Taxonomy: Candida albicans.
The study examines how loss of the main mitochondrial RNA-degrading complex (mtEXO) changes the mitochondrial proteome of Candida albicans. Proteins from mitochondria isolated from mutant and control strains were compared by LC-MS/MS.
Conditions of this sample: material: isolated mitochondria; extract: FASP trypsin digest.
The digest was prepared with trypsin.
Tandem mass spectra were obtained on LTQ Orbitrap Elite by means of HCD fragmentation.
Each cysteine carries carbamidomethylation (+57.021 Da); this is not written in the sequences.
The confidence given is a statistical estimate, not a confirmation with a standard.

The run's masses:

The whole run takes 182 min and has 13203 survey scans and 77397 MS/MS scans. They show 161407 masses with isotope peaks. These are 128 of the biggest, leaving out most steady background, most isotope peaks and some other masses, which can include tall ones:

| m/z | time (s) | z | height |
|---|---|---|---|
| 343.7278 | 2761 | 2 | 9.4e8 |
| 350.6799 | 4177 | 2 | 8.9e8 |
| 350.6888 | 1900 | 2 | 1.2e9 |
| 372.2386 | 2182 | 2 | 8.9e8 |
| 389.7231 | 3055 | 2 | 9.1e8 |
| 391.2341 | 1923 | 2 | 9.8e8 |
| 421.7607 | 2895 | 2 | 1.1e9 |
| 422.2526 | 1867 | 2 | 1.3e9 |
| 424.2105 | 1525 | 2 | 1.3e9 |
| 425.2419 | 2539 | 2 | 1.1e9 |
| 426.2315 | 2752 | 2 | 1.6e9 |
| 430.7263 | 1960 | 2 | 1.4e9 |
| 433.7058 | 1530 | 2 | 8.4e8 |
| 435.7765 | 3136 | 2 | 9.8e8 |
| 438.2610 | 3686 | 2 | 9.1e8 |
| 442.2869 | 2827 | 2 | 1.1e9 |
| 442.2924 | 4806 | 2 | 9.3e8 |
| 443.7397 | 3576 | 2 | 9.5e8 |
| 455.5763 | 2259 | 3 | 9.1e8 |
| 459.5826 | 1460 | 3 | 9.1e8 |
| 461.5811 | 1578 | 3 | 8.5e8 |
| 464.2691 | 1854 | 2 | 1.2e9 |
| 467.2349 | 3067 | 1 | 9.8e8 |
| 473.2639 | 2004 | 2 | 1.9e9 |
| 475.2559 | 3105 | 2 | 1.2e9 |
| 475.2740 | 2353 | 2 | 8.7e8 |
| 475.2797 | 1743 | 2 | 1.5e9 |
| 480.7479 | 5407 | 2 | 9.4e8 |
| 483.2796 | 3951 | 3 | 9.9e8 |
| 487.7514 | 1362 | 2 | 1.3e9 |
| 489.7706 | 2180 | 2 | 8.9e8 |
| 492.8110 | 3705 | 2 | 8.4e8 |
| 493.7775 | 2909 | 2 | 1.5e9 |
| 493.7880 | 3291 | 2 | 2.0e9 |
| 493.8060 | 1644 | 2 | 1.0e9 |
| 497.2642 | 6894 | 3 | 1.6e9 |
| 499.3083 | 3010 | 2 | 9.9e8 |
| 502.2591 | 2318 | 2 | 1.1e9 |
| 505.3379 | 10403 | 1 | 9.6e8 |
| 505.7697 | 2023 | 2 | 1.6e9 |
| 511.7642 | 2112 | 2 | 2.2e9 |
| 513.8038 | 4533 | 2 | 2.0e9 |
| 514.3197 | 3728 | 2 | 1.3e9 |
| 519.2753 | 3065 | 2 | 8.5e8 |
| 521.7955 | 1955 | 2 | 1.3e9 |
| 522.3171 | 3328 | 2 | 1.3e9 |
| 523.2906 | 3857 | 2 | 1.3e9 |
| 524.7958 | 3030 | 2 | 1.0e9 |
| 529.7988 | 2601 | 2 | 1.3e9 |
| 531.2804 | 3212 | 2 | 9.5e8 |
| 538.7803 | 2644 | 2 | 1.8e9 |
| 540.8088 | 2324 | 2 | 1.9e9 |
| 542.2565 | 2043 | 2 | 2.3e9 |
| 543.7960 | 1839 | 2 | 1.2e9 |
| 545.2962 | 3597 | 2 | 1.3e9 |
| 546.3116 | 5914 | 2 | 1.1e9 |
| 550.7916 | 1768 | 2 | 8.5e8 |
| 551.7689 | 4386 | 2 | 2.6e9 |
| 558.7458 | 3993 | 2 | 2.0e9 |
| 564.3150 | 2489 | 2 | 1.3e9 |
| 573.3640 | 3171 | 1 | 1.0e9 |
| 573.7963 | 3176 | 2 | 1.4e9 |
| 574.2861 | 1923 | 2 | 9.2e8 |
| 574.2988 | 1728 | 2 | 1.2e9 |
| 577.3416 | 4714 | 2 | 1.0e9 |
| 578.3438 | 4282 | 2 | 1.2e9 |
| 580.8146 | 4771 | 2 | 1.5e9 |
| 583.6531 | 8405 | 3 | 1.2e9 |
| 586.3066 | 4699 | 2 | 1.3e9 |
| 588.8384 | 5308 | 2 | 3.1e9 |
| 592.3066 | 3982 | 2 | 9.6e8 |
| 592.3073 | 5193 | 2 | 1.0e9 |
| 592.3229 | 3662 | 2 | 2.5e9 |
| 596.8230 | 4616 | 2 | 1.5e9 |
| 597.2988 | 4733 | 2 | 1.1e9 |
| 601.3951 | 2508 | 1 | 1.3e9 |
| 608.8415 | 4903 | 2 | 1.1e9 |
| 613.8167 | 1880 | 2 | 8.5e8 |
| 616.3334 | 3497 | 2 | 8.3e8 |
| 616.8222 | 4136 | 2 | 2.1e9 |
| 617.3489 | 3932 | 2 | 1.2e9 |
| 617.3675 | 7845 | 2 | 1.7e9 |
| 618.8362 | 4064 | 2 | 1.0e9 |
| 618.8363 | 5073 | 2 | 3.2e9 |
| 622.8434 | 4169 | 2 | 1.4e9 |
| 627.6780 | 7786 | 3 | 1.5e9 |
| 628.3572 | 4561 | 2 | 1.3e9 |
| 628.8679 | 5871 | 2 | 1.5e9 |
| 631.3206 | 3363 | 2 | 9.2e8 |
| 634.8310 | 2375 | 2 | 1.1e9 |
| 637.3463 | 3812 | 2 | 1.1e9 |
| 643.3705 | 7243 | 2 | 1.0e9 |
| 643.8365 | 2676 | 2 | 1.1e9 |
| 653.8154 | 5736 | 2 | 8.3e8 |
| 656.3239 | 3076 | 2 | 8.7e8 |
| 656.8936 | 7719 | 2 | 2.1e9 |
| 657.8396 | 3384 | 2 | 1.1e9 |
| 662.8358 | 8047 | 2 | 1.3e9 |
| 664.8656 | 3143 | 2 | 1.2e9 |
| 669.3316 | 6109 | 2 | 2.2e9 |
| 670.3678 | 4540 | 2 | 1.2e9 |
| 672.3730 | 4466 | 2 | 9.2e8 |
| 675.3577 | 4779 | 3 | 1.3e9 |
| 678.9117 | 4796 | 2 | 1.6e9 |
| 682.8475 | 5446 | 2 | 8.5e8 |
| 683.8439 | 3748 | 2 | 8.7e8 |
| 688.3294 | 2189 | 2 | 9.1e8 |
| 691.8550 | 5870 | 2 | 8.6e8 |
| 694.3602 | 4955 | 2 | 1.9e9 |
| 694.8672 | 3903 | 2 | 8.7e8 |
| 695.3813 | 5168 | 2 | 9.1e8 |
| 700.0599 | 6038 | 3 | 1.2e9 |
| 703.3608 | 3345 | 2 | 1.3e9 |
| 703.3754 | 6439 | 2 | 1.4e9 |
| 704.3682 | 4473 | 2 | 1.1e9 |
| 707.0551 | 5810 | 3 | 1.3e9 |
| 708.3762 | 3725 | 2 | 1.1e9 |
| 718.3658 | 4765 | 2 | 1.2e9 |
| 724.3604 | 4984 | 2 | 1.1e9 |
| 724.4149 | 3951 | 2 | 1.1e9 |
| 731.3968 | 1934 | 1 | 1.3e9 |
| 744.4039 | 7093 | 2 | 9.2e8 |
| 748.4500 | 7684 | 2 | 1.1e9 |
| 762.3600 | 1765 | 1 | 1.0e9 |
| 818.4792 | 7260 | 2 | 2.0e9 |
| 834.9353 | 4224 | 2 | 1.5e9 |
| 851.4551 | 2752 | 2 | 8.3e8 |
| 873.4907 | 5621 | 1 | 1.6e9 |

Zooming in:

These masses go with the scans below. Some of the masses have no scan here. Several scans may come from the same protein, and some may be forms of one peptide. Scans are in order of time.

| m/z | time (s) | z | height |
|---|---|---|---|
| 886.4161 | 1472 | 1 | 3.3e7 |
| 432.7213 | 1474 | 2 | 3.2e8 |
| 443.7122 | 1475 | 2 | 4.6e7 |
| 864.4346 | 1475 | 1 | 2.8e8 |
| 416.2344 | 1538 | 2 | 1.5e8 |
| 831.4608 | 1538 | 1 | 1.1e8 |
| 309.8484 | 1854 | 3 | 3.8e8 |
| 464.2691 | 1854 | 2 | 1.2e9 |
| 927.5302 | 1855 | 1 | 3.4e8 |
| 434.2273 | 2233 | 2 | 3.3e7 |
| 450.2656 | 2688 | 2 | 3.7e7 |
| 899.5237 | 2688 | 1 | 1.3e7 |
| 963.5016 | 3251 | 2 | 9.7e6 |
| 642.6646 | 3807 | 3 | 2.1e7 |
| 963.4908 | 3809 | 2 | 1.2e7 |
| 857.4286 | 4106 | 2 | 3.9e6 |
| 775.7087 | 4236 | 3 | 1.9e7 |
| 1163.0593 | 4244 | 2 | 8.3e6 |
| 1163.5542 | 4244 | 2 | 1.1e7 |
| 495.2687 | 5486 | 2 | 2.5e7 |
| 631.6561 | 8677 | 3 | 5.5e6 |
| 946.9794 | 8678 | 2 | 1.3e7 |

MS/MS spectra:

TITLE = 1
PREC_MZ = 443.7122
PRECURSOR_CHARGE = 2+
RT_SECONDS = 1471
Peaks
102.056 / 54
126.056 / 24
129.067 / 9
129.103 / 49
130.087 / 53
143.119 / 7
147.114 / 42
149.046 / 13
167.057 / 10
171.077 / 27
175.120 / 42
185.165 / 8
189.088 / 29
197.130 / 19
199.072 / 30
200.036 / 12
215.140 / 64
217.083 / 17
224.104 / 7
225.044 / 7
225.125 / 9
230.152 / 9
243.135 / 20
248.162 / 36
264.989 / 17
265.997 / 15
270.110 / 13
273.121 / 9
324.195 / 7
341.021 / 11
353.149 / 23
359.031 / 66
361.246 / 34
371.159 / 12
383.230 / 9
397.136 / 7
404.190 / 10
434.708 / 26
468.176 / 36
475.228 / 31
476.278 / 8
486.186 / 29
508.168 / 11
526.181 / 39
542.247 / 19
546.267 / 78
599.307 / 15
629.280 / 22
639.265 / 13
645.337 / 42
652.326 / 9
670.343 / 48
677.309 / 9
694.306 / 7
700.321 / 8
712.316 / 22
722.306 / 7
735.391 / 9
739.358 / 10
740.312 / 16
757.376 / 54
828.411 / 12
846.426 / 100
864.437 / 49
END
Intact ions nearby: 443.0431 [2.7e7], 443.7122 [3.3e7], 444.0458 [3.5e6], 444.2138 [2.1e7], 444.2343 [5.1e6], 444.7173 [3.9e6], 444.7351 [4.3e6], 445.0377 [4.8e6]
Explained peaks:
  102.056 a1
  757.376 y7
  130.087 y1-17
  129.103 y1-18
  670.343 y6
  147.114 y1
  526.181 b5
  248.162 y2
  361.246 y3
  199.072 b2-18
  189.088 a2
  434.708 precursor-18^2
  712.316 a7
  217.083 b2
  740.312 b7
  599.307 y5
  270.110 b3-18
  639.265 b6
  371.159 b4-18
  508.168 b5-18
  739.358 y7-18
  652.326 y6-18
  230.152 y2-18
  722.306 b7-18
  397.136 internal-SATD[+21.9819]
Top hit: ESATDLTK with a sodium ion in place of a proton (+21.982 Da) (unlocalised)
Certainty: high, 90%

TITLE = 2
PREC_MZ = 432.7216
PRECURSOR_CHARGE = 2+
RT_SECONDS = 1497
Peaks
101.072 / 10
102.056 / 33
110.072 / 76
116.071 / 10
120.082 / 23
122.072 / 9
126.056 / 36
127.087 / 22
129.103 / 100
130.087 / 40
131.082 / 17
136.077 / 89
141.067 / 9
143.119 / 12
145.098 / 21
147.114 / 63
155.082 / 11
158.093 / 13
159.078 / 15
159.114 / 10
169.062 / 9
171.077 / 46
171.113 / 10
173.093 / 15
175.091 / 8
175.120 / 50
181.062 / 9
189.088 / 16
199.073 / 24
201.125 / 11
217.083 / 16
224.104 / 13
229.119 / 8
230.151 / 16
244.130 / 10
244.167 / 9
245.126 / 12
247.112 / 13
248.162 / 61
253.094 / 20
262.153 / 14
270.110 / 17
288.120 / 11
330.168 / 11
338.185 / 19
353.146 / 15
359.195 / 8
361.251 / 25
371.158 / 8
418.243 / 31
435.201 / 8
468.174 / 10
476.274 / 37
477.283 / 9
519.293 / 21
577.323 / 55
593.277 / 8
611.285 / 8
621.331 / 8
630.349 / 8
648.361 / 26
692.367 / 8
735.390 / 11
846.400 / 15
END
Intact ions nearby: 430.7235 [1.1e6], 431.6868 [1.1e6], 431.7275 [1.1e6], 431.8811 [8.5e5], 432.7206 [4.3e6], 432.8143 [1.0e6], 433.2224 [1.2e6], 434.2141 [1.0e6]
Against scan 1, the neutral mass is about 21.98 Da lighter. Shared peaks include that scan's b2, y1, y2 and y3. Moved by the same mass: scan 1's y5 to 577.323, y6 to 648.361, y7 to 735.390.
Explained peaks:
  129.103 y1-18
  147.114 y1
  248.162 y2
  577.323 y5
  130.087 y1-17
  476.274 y4
  102.056 a1
  648.361 y6
  361.251 y3
  199.073 b2-18
  270.110 b3-18
  230.151 y2-18
  189.088 a2
  217.083 b2
  288.120 b3
  330.168 internal-TDL
  735.390 y7
  359.195 y7-18^2
  630.349 y6-18
  371.158 b4-18
Top hit: ESATDLTK
Certainty: very high, 99%

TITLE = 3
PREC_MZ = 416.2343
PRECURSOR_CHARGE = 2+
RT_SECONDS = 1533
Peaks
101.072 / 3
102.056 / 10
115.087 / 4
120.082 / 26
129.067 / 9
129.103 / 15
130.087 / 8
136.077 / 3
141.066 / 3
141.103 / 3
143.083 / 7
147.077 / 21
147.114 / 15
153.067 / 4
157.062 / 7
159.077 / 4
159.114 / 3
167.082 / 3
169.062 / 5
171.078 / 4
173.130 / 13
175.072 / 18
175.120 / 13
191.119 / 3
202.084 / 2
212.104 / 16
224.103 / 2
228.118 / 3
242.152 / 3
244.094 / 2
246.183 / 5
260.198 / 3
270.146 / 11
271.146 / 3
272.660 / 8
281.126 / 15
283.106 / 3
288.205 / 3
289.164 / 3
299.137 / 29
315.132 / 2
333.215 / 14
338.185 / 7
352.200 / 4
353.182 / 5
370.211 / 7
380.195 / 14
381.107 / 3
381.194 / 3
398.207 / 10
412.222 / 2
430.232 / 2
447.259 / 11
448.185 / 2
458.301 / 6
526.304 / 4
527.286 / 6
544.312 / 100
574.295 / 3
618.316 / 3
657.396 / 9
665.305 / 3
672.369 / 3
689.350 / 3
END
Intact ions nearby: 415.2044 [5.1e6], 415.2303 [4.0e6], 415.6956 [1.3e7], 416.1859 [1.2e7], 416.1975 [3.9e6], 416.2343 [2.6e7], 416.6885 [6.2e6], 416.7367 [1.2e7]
Explained peaks:
  544.312 y5
  299.137 internal-PNS
  147.077 a2
  175.072 b2
  212.104 internal-PN
  281.126 internal-PNS-18
  147.114 y1
  129.103 y1-18
  333.215 y3
  447.259 y4
  270.146 b3-18
  398.207 internal-PNSV
  657.396 y6
  272.660 y5^2
  130.087 y1-17
  157.062 b2-18
  527.286 y5-17
  246.183 y2
  526.304 y5-18
  412.222 internal-SIPN
  430.232 y4-17
  202.084 internal-NS
Top hit: SSIPNSVK
Certainty: very high, 99%

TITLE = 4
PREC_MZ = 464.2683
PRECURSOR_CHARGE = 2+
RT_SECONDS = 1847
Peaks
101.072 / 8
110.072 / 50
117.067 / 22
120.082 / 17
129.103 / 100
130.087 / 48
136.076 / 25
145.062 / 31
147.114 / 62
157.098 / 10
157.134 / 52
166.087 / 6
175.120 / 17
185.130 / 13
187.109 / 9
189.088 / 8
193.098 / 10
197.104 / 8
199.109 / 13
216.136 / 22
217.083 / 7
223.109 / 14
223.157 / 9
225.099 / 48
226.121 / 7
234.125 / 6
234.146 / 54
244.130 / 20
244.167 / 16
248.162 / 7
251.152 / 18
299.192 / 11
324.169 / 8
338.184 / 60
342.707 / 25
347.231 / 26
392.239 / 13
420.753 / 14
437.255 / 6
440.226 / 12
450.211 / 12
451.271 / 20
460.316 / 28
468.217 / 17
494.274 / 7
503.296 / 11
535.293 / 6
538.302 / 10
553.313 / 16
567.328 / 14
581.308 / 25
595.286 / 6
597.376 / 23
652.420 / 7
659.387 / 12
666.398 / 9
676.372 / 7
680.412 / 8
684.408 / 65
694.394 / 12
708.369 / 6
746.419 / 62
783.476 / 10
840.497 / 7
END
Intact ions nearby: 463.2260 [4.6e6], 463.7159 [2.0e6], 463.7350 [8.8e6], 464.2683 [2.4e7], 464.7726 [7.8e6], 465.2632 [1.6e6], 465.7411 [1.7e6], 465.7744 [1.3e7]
Explained peaks:
  129.103 y1-18
  684.408 y6
  147.114 y1
  338.184 internal-SHL
  234.146 y2
  110.072 immonium H
  225.099 internal-SH
  130.087 y1-17
  145.062 b2
  460.316 y4
  347.231 y3
  581.308 b6
  342.707 y6^2
  597.376 y5
  117.067 a2
  216.136 a3
  244.130 b3
  451.271 internal-SHLL
  251.152 internal-HL
  468.217 b5
  553.313 a6
  420.753 y8^2
  392.239 y7^2
  694.394 b7
  450.211 b5-18
  440.226 a5
  299.192 y5^2
  157.098 internal-GV
  783.476 y7
  223.157 internal-HL-28
  187.109 internal-VS
  666.398 y6-18
  324.169 internal-VSH
  197.104 internal-SH-28
  226.121 b3-18
  840.497 y8
  437.255 internal-VSHL
Top hit: SGVSHLLSK
Certainty: very high, 99%

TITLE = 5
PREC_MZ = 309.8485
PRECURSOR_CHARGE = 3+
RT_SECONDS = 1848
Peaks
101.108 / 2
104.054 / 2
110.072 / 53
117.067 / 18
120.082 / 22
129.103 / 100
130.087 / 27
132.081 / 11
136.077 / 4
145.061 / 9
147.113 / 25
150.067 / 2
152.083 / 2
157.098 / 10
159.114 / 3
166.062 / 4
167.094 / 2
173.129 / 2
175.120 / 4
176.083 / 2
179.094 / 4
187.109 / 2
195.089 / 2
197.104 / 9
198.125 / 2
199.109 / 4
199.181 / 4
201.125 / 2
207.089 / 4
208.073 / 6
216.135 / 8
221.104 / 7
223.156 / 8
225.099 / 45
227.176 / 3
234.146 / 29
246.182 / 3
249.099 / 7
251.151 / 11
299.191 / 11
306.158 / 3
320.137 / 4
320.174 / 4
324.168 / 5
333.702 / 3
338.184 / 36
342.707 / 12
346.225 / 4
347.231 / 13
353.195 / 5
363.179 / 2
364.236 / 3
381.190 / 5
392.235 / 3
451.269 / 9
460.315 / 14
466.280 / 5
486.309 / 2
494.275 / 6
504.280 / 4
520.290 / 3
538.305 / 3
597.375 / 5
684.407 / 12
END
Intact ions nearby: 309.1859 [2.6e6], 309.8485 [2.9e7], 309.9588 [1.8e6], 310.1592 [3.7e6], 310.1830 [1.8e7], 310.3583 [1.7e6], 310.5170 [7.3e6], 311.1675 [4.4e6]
Same neutral mass as scan 4, at another charge and at about the same time. Recurring here: scan 4's y1, y2, y3, y4, y5, y5^2, y6 and y6^2.
Explained peaks:
  129.103 y1-18
  110.072 immonium H
  338.184 internal-SHL
  234.146 y2
  130.087 y1-17
  147.113 y1
  117.067 a2
  460.315 y4
  347.231 y3
  342.707 y6^2
  684.407 y6
  299.191 y5^2
  145.061 b2
  451.269 internal-SHLL
  216.135 a3
  381.190 internal-GVSH
  597.375 y5
  324.168 internal-VSH
  320.174 internal-SHL-18
  306.158 internal-VSH-18
  364.236 internal-HLL
  333.702 y6-18^2
  101.108 immonium K
Top hit: SGVSHLLSK
Certainty: very high, 99%

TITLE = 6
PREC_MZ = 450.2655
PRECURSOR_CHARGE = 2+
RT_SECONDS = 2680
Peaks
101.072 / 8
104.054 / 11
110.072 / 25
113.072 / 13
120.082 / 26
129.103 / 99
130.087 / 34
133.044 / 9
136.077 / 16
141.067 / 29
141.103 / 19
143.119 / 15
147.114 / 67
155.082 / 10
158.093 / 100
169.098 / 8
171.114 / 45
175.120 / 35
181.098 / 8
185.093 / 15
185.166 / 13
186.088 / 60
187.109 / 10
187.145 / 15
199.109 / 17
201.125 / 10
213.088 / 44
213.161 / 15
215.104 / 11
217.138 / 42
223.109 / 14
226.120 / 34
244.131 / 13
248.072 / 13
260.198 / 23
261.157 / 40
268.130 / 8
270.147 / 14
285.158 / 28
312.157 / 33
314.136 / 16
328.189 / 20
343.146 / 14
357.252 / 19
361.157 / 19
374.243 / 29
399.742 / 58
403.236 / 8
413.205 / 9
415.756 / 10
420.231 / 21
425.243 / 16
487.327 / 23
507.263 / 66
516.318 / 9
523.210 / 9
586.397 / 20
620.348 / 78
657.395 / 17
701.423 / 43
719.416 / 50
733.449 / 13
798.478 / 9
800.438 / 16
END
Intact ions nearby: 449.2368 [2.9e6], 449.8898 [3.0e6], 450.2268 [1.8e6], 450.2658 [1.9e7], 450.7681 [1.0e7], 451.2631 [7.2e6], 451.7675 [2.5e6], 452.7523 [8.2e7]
Explained peaks:
  129.103 y1-18
  147.114 y1
  399.742 y7^2
  171.114 a2
  701.423 y6
  261.157 y2
  130.087 y1-17
  312.157 internal-PDV
  374.243 y3
  487.327 y4
  328.189 internal-DVI
  586.397 y5
  199.109 b2
  425.243 internal-PDVI
  314.136 b3
  244.131 y2-17
  798.478 y7
  413.205 b4
  181.098 b2-18
Top hit: TPDVILNK
Certainty: very high, 99%

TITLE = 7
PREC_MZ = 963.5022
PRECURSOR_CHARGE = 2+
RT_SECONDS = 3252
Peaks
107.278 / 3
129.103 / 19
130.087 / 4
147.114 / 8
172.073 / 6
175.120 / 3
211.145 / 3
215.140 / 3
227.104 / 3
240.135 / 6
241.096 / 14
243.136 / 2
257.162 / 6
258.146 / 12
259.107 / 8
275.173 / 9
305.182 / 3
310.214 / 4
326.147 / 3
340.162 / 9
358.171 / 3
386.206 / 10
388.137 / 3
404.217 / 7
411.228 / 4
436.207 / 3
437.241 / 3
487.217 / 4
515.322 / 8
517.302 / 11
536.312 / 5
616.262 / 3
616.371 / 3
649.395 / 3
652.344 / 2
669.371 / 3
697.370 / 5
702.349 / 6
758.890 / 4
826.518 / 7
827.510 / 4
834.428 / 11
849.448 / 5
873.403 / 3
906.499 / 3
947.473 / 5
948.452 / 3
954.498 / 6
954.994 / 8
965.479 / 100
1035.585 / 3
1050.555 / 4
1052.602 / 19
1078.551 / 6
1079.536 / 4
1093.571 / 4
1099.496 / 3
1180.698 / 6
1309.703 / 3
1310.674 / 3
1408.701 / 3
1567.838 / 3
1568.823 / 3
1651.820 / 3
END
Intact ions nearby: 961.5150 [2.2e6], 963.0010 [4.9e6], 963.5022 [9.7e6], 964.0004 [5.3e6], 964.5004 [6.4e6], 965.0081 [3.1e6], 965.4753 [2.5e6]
Explained peaks:
  129.103 y1-18
  1052.602 y9
  241.096 b3-18
  258.146 y2-17
  517.302 y4
  386.206 y3-18
  275.173 y2
  340.162 b4-18
  147.114 y1
  259.107 b3
  954.994 precursor-17^2+i
  826.518 y7
  404.217 y3
  257.162 y2-18
  172.073 b2
  1180.698 y10
  954.498 precursor-17^2
  536.312 internal-PEPLV
  130.087 y1-17
  487.217 b5
  310.214 internal-PLV
  616.371 y5
  1035.585 y9-17
  873.403 b8
  358.171 b4
  649.395 internal-PEPLVI
  1567.838 y13
  1099.496 b10
  616.262 b6
  1408.701 b13
  388.137 internal-EEE
  437.241 internal-PEPL
Top hit: NGSVEEEKPEPLVIEQK picked at isotope +1
Certainty: very high, 99%

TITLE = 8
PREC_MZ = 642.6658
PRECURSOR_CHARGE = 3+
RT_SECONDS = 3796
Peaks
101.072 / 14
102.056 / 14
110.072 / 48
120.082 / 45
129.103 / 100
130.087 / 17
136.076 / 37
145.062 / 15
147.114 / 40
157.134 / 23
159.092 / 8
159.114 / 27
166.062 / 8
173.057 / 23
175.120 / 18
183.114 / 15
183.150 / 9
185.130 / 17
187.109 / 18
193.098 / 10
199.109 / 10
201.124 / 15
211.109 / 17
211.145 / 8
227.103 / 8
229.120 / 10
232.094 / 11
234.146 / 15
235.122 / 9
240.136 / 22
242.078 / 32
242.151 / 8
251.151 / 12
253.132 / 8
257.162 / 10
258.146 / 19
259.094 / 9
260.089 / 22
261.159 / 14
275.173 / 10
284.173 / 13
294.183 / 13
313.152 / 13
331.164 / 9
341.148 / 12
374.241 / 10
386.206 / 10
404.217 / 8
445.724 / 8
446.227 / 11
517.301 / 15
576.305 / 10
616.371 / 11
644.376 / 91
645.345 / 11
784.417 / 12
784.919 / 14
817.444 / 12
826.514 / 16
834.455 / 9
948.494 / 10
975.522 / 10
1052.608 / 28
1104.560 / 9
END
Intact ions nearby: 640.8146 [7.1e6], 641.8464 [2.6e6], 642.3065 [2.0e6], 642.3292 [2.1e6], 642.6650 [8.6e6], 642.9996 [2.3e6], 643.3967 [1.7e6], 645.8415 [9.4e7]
Explained peaks:
  129.103 y1-18
  147.114 y1
  242.078 b3-18
  1052.608 y9
  173.057 b2
  260.089 b3
  258.146 y2-17
  130.087 y1-17
  826.514 y7
  145.062 a2
  517.301 y4
  101.072 immonium Q
  102.056 immonium E
  784.919 y13^2+i
  341.148 b4-18
  784.417 y13^2
  232.094 a3
  616.371 y5
  275.173 y2
  386.206 y3-18
  257.162 y2-18
  404.217 y3
Top hit: N[+0.9840]GSVEEEKPEPLVIEQK
Certainty: very high, 98%

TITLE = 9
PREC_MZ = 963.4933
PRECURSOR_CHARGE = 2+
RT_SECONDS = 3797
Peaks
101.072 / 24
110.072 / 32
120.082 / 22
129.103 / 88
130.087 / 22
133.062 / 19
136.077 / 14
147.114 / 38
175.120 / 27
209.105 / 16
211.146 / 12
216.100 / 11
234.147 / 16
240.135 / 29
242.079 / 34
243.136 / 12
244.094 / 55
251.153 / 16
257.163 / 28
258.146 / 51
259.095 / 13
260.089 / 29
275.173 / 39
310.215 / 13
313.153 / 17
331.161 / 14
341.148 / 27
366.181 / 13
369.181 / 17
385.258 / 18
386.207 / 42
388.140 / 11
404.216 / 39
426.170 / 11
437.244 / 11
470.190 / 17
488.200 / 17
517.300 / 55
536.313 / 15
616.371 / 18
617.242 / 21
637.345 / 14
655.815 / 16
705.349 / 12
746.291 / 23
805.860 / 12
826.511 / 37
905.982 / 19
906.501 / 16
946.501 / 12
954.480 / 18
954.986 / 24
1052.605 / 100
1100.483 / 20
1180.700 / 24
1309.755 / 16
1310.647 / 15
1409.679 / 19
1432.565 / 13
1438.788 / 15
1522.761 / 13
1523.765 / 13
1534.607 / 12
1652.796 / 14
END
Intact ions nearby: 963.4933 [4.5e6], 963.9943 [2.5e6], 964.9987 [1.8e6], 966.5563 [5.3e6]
The same neutral mass as scan 8, in a different charge state and at about the same time. Recurring here: scan 8's b3, y1, y2, y3, y4, y5, y7 and y9.
Explained peaks:
  1052.605 y9
  129.103 y1-18
  517.300 y4
  258.146 y2-17
  386.207 y3-18
  275.173 y2
  404.216 y3
  147.114 y1
  826.511 y7
  242.079 b3-18
  260.089 b3
  257.163 y2-18
  341.148 b4-18
  954.986 precursor-17^2
  101.072 immonium Q
  1180.700 y10
  746.291 b7
  130.087 y1-17
  617.242 b6
  1100.483 b10
  905.982 y16^2
  1409.679 b13
  616.371 y5
  954.480 precursor-18^2
  470.190 b5-18
  488.200 b5
  1309.755 y11
  655.815 b12^2
  1438.788 y12
  536.313 internal-PEPLV
  310.215 internal-PLV
  1523.765 b14+i
  1522.761 b14
  259.095 internal-EE
  705.349 b13^2
  211.146 internal-PL
  243.136 internal-IE
  388.140 internal-EEE
  437.244 internal-PEPL
Top hit: N[+0.9840]GSVEEEKPEPLVIEQK
Certainty: very high, 99%

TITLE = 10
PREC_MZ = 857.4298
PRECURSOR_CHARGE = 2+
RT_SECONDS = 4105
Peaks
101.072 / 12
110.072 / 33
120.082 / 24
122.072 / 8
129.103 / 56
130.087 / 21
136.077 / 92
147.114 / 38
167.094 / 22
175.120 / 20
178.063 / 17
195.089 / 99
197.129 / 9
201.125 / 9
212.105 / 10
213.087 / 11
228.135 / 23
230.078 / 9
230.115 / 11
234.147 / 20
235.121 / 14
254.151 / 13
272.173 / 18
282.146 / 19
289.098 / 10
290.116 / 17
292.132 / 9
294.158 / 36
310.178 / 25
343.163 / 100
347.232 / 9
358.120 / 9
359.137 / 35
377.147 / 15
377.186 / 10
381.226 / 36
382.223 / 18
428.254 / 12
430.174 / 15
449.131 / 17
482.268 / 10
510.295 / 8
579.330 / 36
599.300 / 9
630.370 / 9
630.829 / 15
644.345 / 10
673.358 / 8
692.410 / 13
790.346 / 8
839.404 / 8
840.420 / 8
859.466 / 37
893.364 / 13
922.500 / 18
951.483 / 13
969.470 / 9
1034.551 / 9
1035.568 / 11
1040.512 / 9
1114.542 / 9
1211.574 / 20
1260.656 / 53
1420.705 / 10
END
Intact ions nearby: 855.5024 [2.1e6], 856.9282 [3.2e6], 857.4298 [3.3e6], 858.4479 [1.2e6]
Explained peaks:
  195.089 b2
  136.077 immonium Y
  129.103 y1-18
  147.114 y1
  294.158 b3
  110.072 immonium H
  120.082 immonium F
  167.094 a2
  130.087 y1-17
  234.147 y2
  101.072 immonium Q
  347.232 y3
  510.295 y4
  673.358 y5
Top hit: GHVSQNAAFQYYLSK picked at isotope +1
Certainty: very high, 98%

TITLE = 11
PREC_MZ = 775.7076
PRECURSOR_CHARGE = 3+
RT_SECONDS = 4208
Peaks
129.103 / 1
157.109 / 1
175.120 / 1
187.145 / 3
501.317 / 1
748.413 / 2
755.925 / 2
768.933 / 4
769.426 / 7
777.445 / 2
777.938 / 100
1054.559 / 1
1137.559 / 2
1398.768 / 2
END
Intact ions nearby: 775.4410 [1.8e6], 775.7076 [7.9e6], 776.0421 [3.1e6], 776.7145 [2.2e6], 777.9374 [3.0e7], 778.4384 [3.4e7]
Explained peaks:
  187.145 a2
  1137.559 y10
  175.120 y1
  157.109 y1-18
Top hit: TLDNFDPEKQPNETSAVYTR
Certainty: low, 60%

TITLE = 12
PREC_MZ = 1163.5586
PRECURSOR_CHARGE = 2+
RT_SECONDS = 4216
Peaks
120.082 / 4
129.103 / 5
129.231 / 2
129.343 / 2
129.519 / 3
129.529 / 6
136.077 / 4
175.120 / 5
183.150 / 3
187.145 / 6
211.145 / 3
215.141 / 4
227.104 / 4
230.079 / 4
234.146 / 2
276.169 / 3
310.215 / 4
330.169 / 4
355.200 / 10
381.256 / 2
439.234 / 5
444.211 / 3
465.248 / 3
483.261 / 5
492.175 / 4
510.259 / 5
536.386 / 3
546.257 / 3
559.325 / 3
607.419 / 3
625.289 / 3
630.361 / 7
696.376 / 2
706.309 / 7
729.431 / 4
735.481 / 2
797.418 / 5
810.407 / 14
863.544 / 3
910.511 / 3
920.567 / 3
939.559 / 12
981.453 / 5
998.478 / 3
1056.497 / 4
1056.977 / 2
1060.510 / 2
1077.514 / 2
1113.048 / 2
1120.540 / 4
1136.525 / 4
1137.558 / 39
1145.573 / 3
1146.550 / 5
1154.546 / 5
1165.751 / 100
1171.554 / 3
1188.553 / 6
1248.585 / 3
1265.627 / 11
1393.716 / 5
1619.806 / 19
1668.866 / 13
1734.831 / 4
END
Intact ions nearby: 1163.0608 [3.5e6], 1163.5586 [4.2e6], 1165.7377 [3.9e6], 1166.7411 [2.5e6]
Explained peaks:
  1137.558 y10
  1619.806 y14
  810.407 y14^2
  1265.627 y11
  355.200 internal-PEK
  706.309 b6
  187.145 a2
  1188.553 b10
  1154.546 precursor-17^2
  175.120 y1
  439.234 y3
  483.261 internal-PEKQ
  1393.716 y12
  797.418 y7
  1734.831 y15
  136.077 immonium Y
  492.175 internal-DNFD
  215.141 b2
  330.169 b3
  1120.540 y10-17
  120.082 immonium F
  1248.585 y11-17
  998.478 y17^2
  1171.554 b10-17
  276.169 y2
  444.211 b4
  696.376 y6
  1060.510 b9
Top hit: TLDNFDPEKQPNETSAVYTR picked at isotope +1
Certainty: very high, 99%

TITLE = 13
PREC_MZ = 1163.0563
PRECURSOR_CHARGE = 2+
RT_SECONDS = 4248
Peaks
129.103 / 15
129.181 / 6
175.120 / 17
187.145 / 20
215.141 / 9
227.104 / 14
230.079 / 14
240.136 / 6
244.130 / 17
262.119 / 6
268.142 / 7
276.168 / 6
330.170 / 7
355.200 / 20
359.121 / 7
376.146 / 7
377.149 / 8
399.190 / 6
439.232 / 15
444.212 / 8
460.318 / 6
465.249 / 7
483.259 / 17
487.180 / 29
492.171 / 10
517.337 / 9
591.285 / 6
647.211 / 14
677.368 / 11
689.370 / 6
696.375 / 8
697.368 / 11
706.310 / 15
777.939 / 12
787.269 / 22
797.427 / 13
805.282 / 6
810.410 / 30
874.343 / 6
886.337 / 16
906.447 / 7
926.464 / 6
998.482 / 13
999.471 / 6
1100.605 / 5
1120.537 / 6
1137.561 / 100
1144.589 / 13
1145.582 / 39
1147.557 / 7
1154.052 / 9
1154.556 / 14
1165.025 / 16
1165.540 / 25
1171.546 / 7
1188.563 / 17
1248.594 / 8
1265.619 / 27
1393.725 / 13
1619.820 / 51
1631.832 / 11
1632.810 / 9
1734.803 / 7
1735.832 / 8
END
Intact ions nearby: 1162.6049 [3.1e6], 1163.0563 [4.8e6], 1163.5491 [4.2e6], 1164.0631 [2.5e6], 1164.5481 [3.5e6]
Explained peaks:
  1137.561 y10
  1619.820 y14
  810.410 y14^2
  1265.619 y11
  355.200 internal-PEK
  187.145 a2
  175.120 y1
  483.259 internal-PEKQ
  1188.563 b10
  439.232 y3
  706.310 b6
  1154.556 precursor-17^2
  227.104 internal-PE
  230.079 internal-DN
  998.482 y17^2
  1393.725 y12
  797.427 y7
  697.368 y12^2
  215.141 b2
  1154.052 precursor-18^2
  444.212 b4
  1248.594 y11-17
  696.375 y6
  377.149 internal-DNF
  330.170 b3
  1171.546 b10-17
  1120.537 y10-17
  926.464 y8
  262.119 internal-NF
  591.285 b5
  276.168 y2
Top hit: TLDNFDPEKQPNETSAVYTR
Certainty: very high, 99%

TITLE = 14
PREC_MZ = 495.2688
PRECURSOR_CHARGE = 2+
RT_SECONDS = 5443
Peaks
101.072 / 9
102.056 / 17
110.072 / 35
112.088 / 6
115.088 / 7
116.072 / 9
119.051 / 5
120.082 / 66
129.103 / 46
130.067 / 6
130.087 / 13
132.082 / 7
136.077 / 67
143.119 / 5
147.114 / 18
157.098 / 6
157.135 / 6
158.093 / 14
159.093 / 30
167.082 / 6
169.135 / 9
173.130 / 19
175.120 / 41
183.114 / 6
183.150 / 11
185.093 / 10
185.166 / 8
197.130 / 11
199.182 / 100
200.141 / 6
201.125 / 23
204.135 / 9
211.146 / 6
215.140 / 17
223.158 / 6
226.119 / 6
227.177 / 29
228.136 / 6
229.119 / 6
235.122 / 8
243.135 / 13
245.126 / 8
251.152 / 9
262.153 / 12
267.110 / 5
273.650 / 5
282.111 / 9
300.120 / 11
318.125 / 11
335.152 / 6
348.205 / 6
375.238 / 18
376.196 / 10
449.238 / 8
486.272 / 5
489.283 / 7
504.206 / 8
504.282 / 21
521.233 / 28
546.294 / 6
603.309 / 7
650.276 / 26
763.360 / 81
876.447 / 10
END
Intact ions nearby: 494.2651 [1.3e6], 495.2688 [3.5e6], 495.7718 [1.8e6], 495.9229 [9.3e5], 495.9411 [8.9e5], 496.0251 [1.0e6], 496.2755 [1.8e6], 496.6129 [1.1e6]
Explained peaks:
  199.182 a2
  763.360 y5
  175.120 y1
  159.093 immonium W
  227.177 b2
  521.233 y3
  650.276 y4
  102.056 immonium E
  158.093 y1-17
  318.125 y2-17
  876.447 y6
  504.206 y3-17
  112.088 immonium R-17
  335.152 y2
Top hit: LILEWCR
Certainty: very high, 99%

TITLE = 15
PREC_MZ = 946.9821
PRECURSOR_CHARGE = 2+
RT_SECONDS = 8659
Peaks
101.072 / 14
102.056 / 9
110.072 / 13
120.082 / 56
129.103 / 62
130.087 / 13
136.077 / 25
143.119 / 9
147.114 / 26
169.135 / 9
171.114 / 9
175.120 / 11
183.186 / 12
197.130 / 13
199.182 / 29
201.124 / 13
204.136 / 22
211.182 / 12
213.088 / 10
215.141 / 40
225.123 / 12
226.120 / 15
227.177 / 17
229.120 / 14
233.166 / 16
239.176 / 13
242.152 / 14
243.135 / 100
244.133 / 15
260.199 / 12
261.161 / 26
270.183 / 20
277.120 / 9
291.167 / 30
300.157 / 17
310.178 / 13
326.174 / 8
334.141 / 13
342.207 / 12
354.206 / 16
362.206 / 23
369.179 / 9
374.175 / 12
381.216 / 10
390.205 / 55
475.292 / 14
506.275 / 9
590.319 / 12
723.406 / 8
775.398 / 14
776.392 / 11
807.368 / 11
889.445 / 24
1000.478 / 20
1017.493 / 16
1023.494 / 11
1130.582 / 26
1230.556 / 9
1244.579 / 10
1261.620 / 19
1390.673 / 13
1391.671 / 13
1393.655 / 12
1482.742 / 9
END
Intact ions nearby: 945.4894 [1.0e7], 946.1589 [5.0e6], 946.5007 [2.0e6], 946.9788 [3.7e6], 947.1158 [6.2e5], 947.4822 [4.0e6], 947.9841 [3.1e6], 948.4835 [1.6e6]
Explained peaks:
  243.135 b2
  129.103 y1-18
  120.082 immonium F
  390.205 b3
  215.141 a2
  291.167 y3
  1130.582 y11
  147.114 y1
  261.161 internal-FL
  889.445 y9
  362.206 y4
  204.136 y2
  1000.478 y10-17
  1261.620 y12
  300.157 internal-DLA
  1017.493 y10
  233.166 internal-FL-28
  229.120 internal-DL
  101.072 immonium Q
  475.292 y5
  242.152 internal-LQ
  775.398 y8
  130.087 y1-17
  1391.671 y13+i
  1390.673 y13
  201.124 internal-DL-28
  590.319 y6
  374.175 internal-LEM
  225.123 b2-18
  277.120 internal-EF
  102.056 immonium E
Top hit: LEFLEMLQNGQDLASGK
Certainty: very high, 99%

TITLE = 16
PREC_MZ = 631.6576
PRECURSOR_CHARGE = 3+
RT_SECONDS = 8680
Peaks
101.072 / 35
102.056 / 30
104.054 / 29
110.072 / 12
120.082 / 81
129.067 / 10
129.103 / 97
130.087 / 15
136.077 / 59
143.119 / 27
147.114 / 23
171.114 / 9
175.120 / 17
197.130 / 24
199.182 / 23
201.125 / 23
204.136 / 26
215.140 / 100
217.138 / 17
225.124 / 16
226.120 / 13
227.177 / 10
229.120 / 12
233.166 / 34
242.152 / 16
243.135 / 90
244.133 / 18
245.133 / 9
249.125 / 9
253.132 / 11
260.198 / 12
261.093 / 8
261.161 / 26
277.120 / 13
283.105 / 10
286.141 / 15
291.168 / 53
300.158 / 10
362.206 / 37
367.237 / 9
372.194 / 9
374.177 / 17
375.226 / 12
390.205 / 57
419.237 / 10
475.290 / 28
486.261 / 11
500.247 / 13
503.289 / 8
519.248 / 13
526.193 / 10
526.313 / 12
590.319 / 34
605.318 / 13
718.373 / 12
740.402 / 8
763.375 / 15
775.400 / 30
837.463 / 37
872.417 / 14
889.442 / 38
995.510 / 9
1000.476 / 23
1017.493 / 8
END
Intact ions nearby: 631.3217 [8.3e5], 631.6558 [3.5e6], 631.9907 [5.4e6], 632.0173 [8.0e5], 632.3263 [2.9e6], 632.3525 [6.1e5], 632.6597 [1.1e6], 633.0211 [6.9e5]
Same neutral mass as scan 15, at another charge and at about the same time. Recurring here: scan 15's y2, y3, y4, y5, y6, y8, y9 and y10.
Explained peaks:
  215.140 a2
  129.103 y1-18
  243.135 b2
  120.082 immonium F
  390.205 b3
  291.168 y3
  889.442 y9
  362.206 y4
  101.072 immonium Q
  233.166 internal-FL-28
  590.319 y6
  102.056 immonium E
  775.400 y8
  104.054 immonium M
  475.290 y5
  204.136 y2
  261.161 internal-FL
  201.125 internal-DL-28
  147.114 y1
  1000.476 y10-17
  217.138 internal-ML-28
  374.177 internal-LEM
  225.124 b2-18
  242.152 internal-LQ
  763.375 b6
  130.087 y1-17
  872.417 y9-17
  277.120 internal-EF
  519.248 internal-EFLE
  500.247 y10-18^2
  229.120 internal-DL
  718.373 y7
  300.158 internal-DLA
  372.194 b3-18
  245.133 internal-ML
  249.125 internal-EF-28
  503.289 b4
  1017.493 y10
  261.093 internal-EM
Top hit: LEFLEMLQNGQDLASGK
Certainty: very high, 99%

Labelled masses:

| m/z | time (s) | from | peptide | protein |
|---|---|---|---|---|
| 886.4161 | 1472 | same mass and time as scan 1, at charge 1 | ESATDLTK, carrying a sodium ion in place of a proton (+21.982 Da) at an undetermined site | QCR2 |
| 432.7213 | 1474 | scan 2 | ESATDLTK | QCR2 |
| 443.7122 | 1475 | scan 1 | ESATDLTK plus a sodium ion in place of a proton (+21.982 Da), site not determined | QCR2 |
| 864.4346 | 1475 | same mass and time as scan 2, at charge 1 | ESATDLTK | QCR2 |
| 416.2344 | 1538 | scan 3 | SSIPNSVK | QCR2 |
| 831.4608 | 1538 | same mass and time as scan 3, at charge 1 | SSIPNSVK | QCR2 |
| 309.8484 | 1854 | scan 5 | SGVSHLLSK | QCR2 |
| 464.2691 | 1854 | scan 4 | SGVSHLLSK | QCR2 |
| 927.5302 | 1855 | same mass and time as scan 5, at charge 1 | SGVSHLLSK | QCR2 |
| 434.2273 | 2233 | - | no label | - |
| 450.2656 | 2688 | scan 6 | TPDVILNK | EMF1 |
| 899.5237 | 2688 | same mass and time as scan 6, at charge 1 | TPDVILNK | EMF1 |
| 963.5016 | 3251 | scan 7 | NGSVEEEKPEPLVIEQK picked at isotope +1 | EMF1 |
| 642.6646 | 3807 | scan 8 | N[+0.9840]GSVEEEKPEPLVIEQK | EMF1 |
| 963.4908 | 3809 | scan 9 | N[+0.9840]GSVEEEKPEPLVIEQK | EMF1 |
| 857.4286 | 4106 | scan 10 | GHVSQNAAFQYYLSK picked at isotope +1 | EMF1 |
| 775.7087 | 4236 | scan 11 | TLDNFDPEKQPNETSAVYTR (uncertain) | EMF1, if the peptide is right |
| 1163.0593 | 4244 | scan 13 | TLDNFDPEKQPNETSAVYTR | EMF1 |
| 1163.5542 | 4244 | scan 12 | TLDNFDPEKQPNETSAVYTR picked at isotope +1 | EMF1 |
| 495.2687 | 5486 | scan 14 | LILEWCR | EMF1 |
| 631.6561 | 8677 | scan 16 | LEFLEMLQNGQDLASGK | EMF1 |
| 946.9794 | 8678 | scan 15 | LEFLEMLQNGQDLASGK | EMF1 |

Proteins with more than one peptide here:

- Scans 1, 2, 3, 4 and 5: 3 peptides of Cytochrome b-c1 complex subunit 2, mitochondrial (QCR2, P83782). These scans cover residues 11-18, 23-30 and 45-53 of its 374 residues.
- Scans 6, 7, 8, 9, 10, 12, 13, 14, 15 and 16: 6 peptides of Uncharacterized protein (EMF1, A0A1D8PQ33). These scans cover residues 52-71, 112-118, 136-143, 150-166, 205-219 and 255-271 of its 313 residues. Scan 11 may belong here too.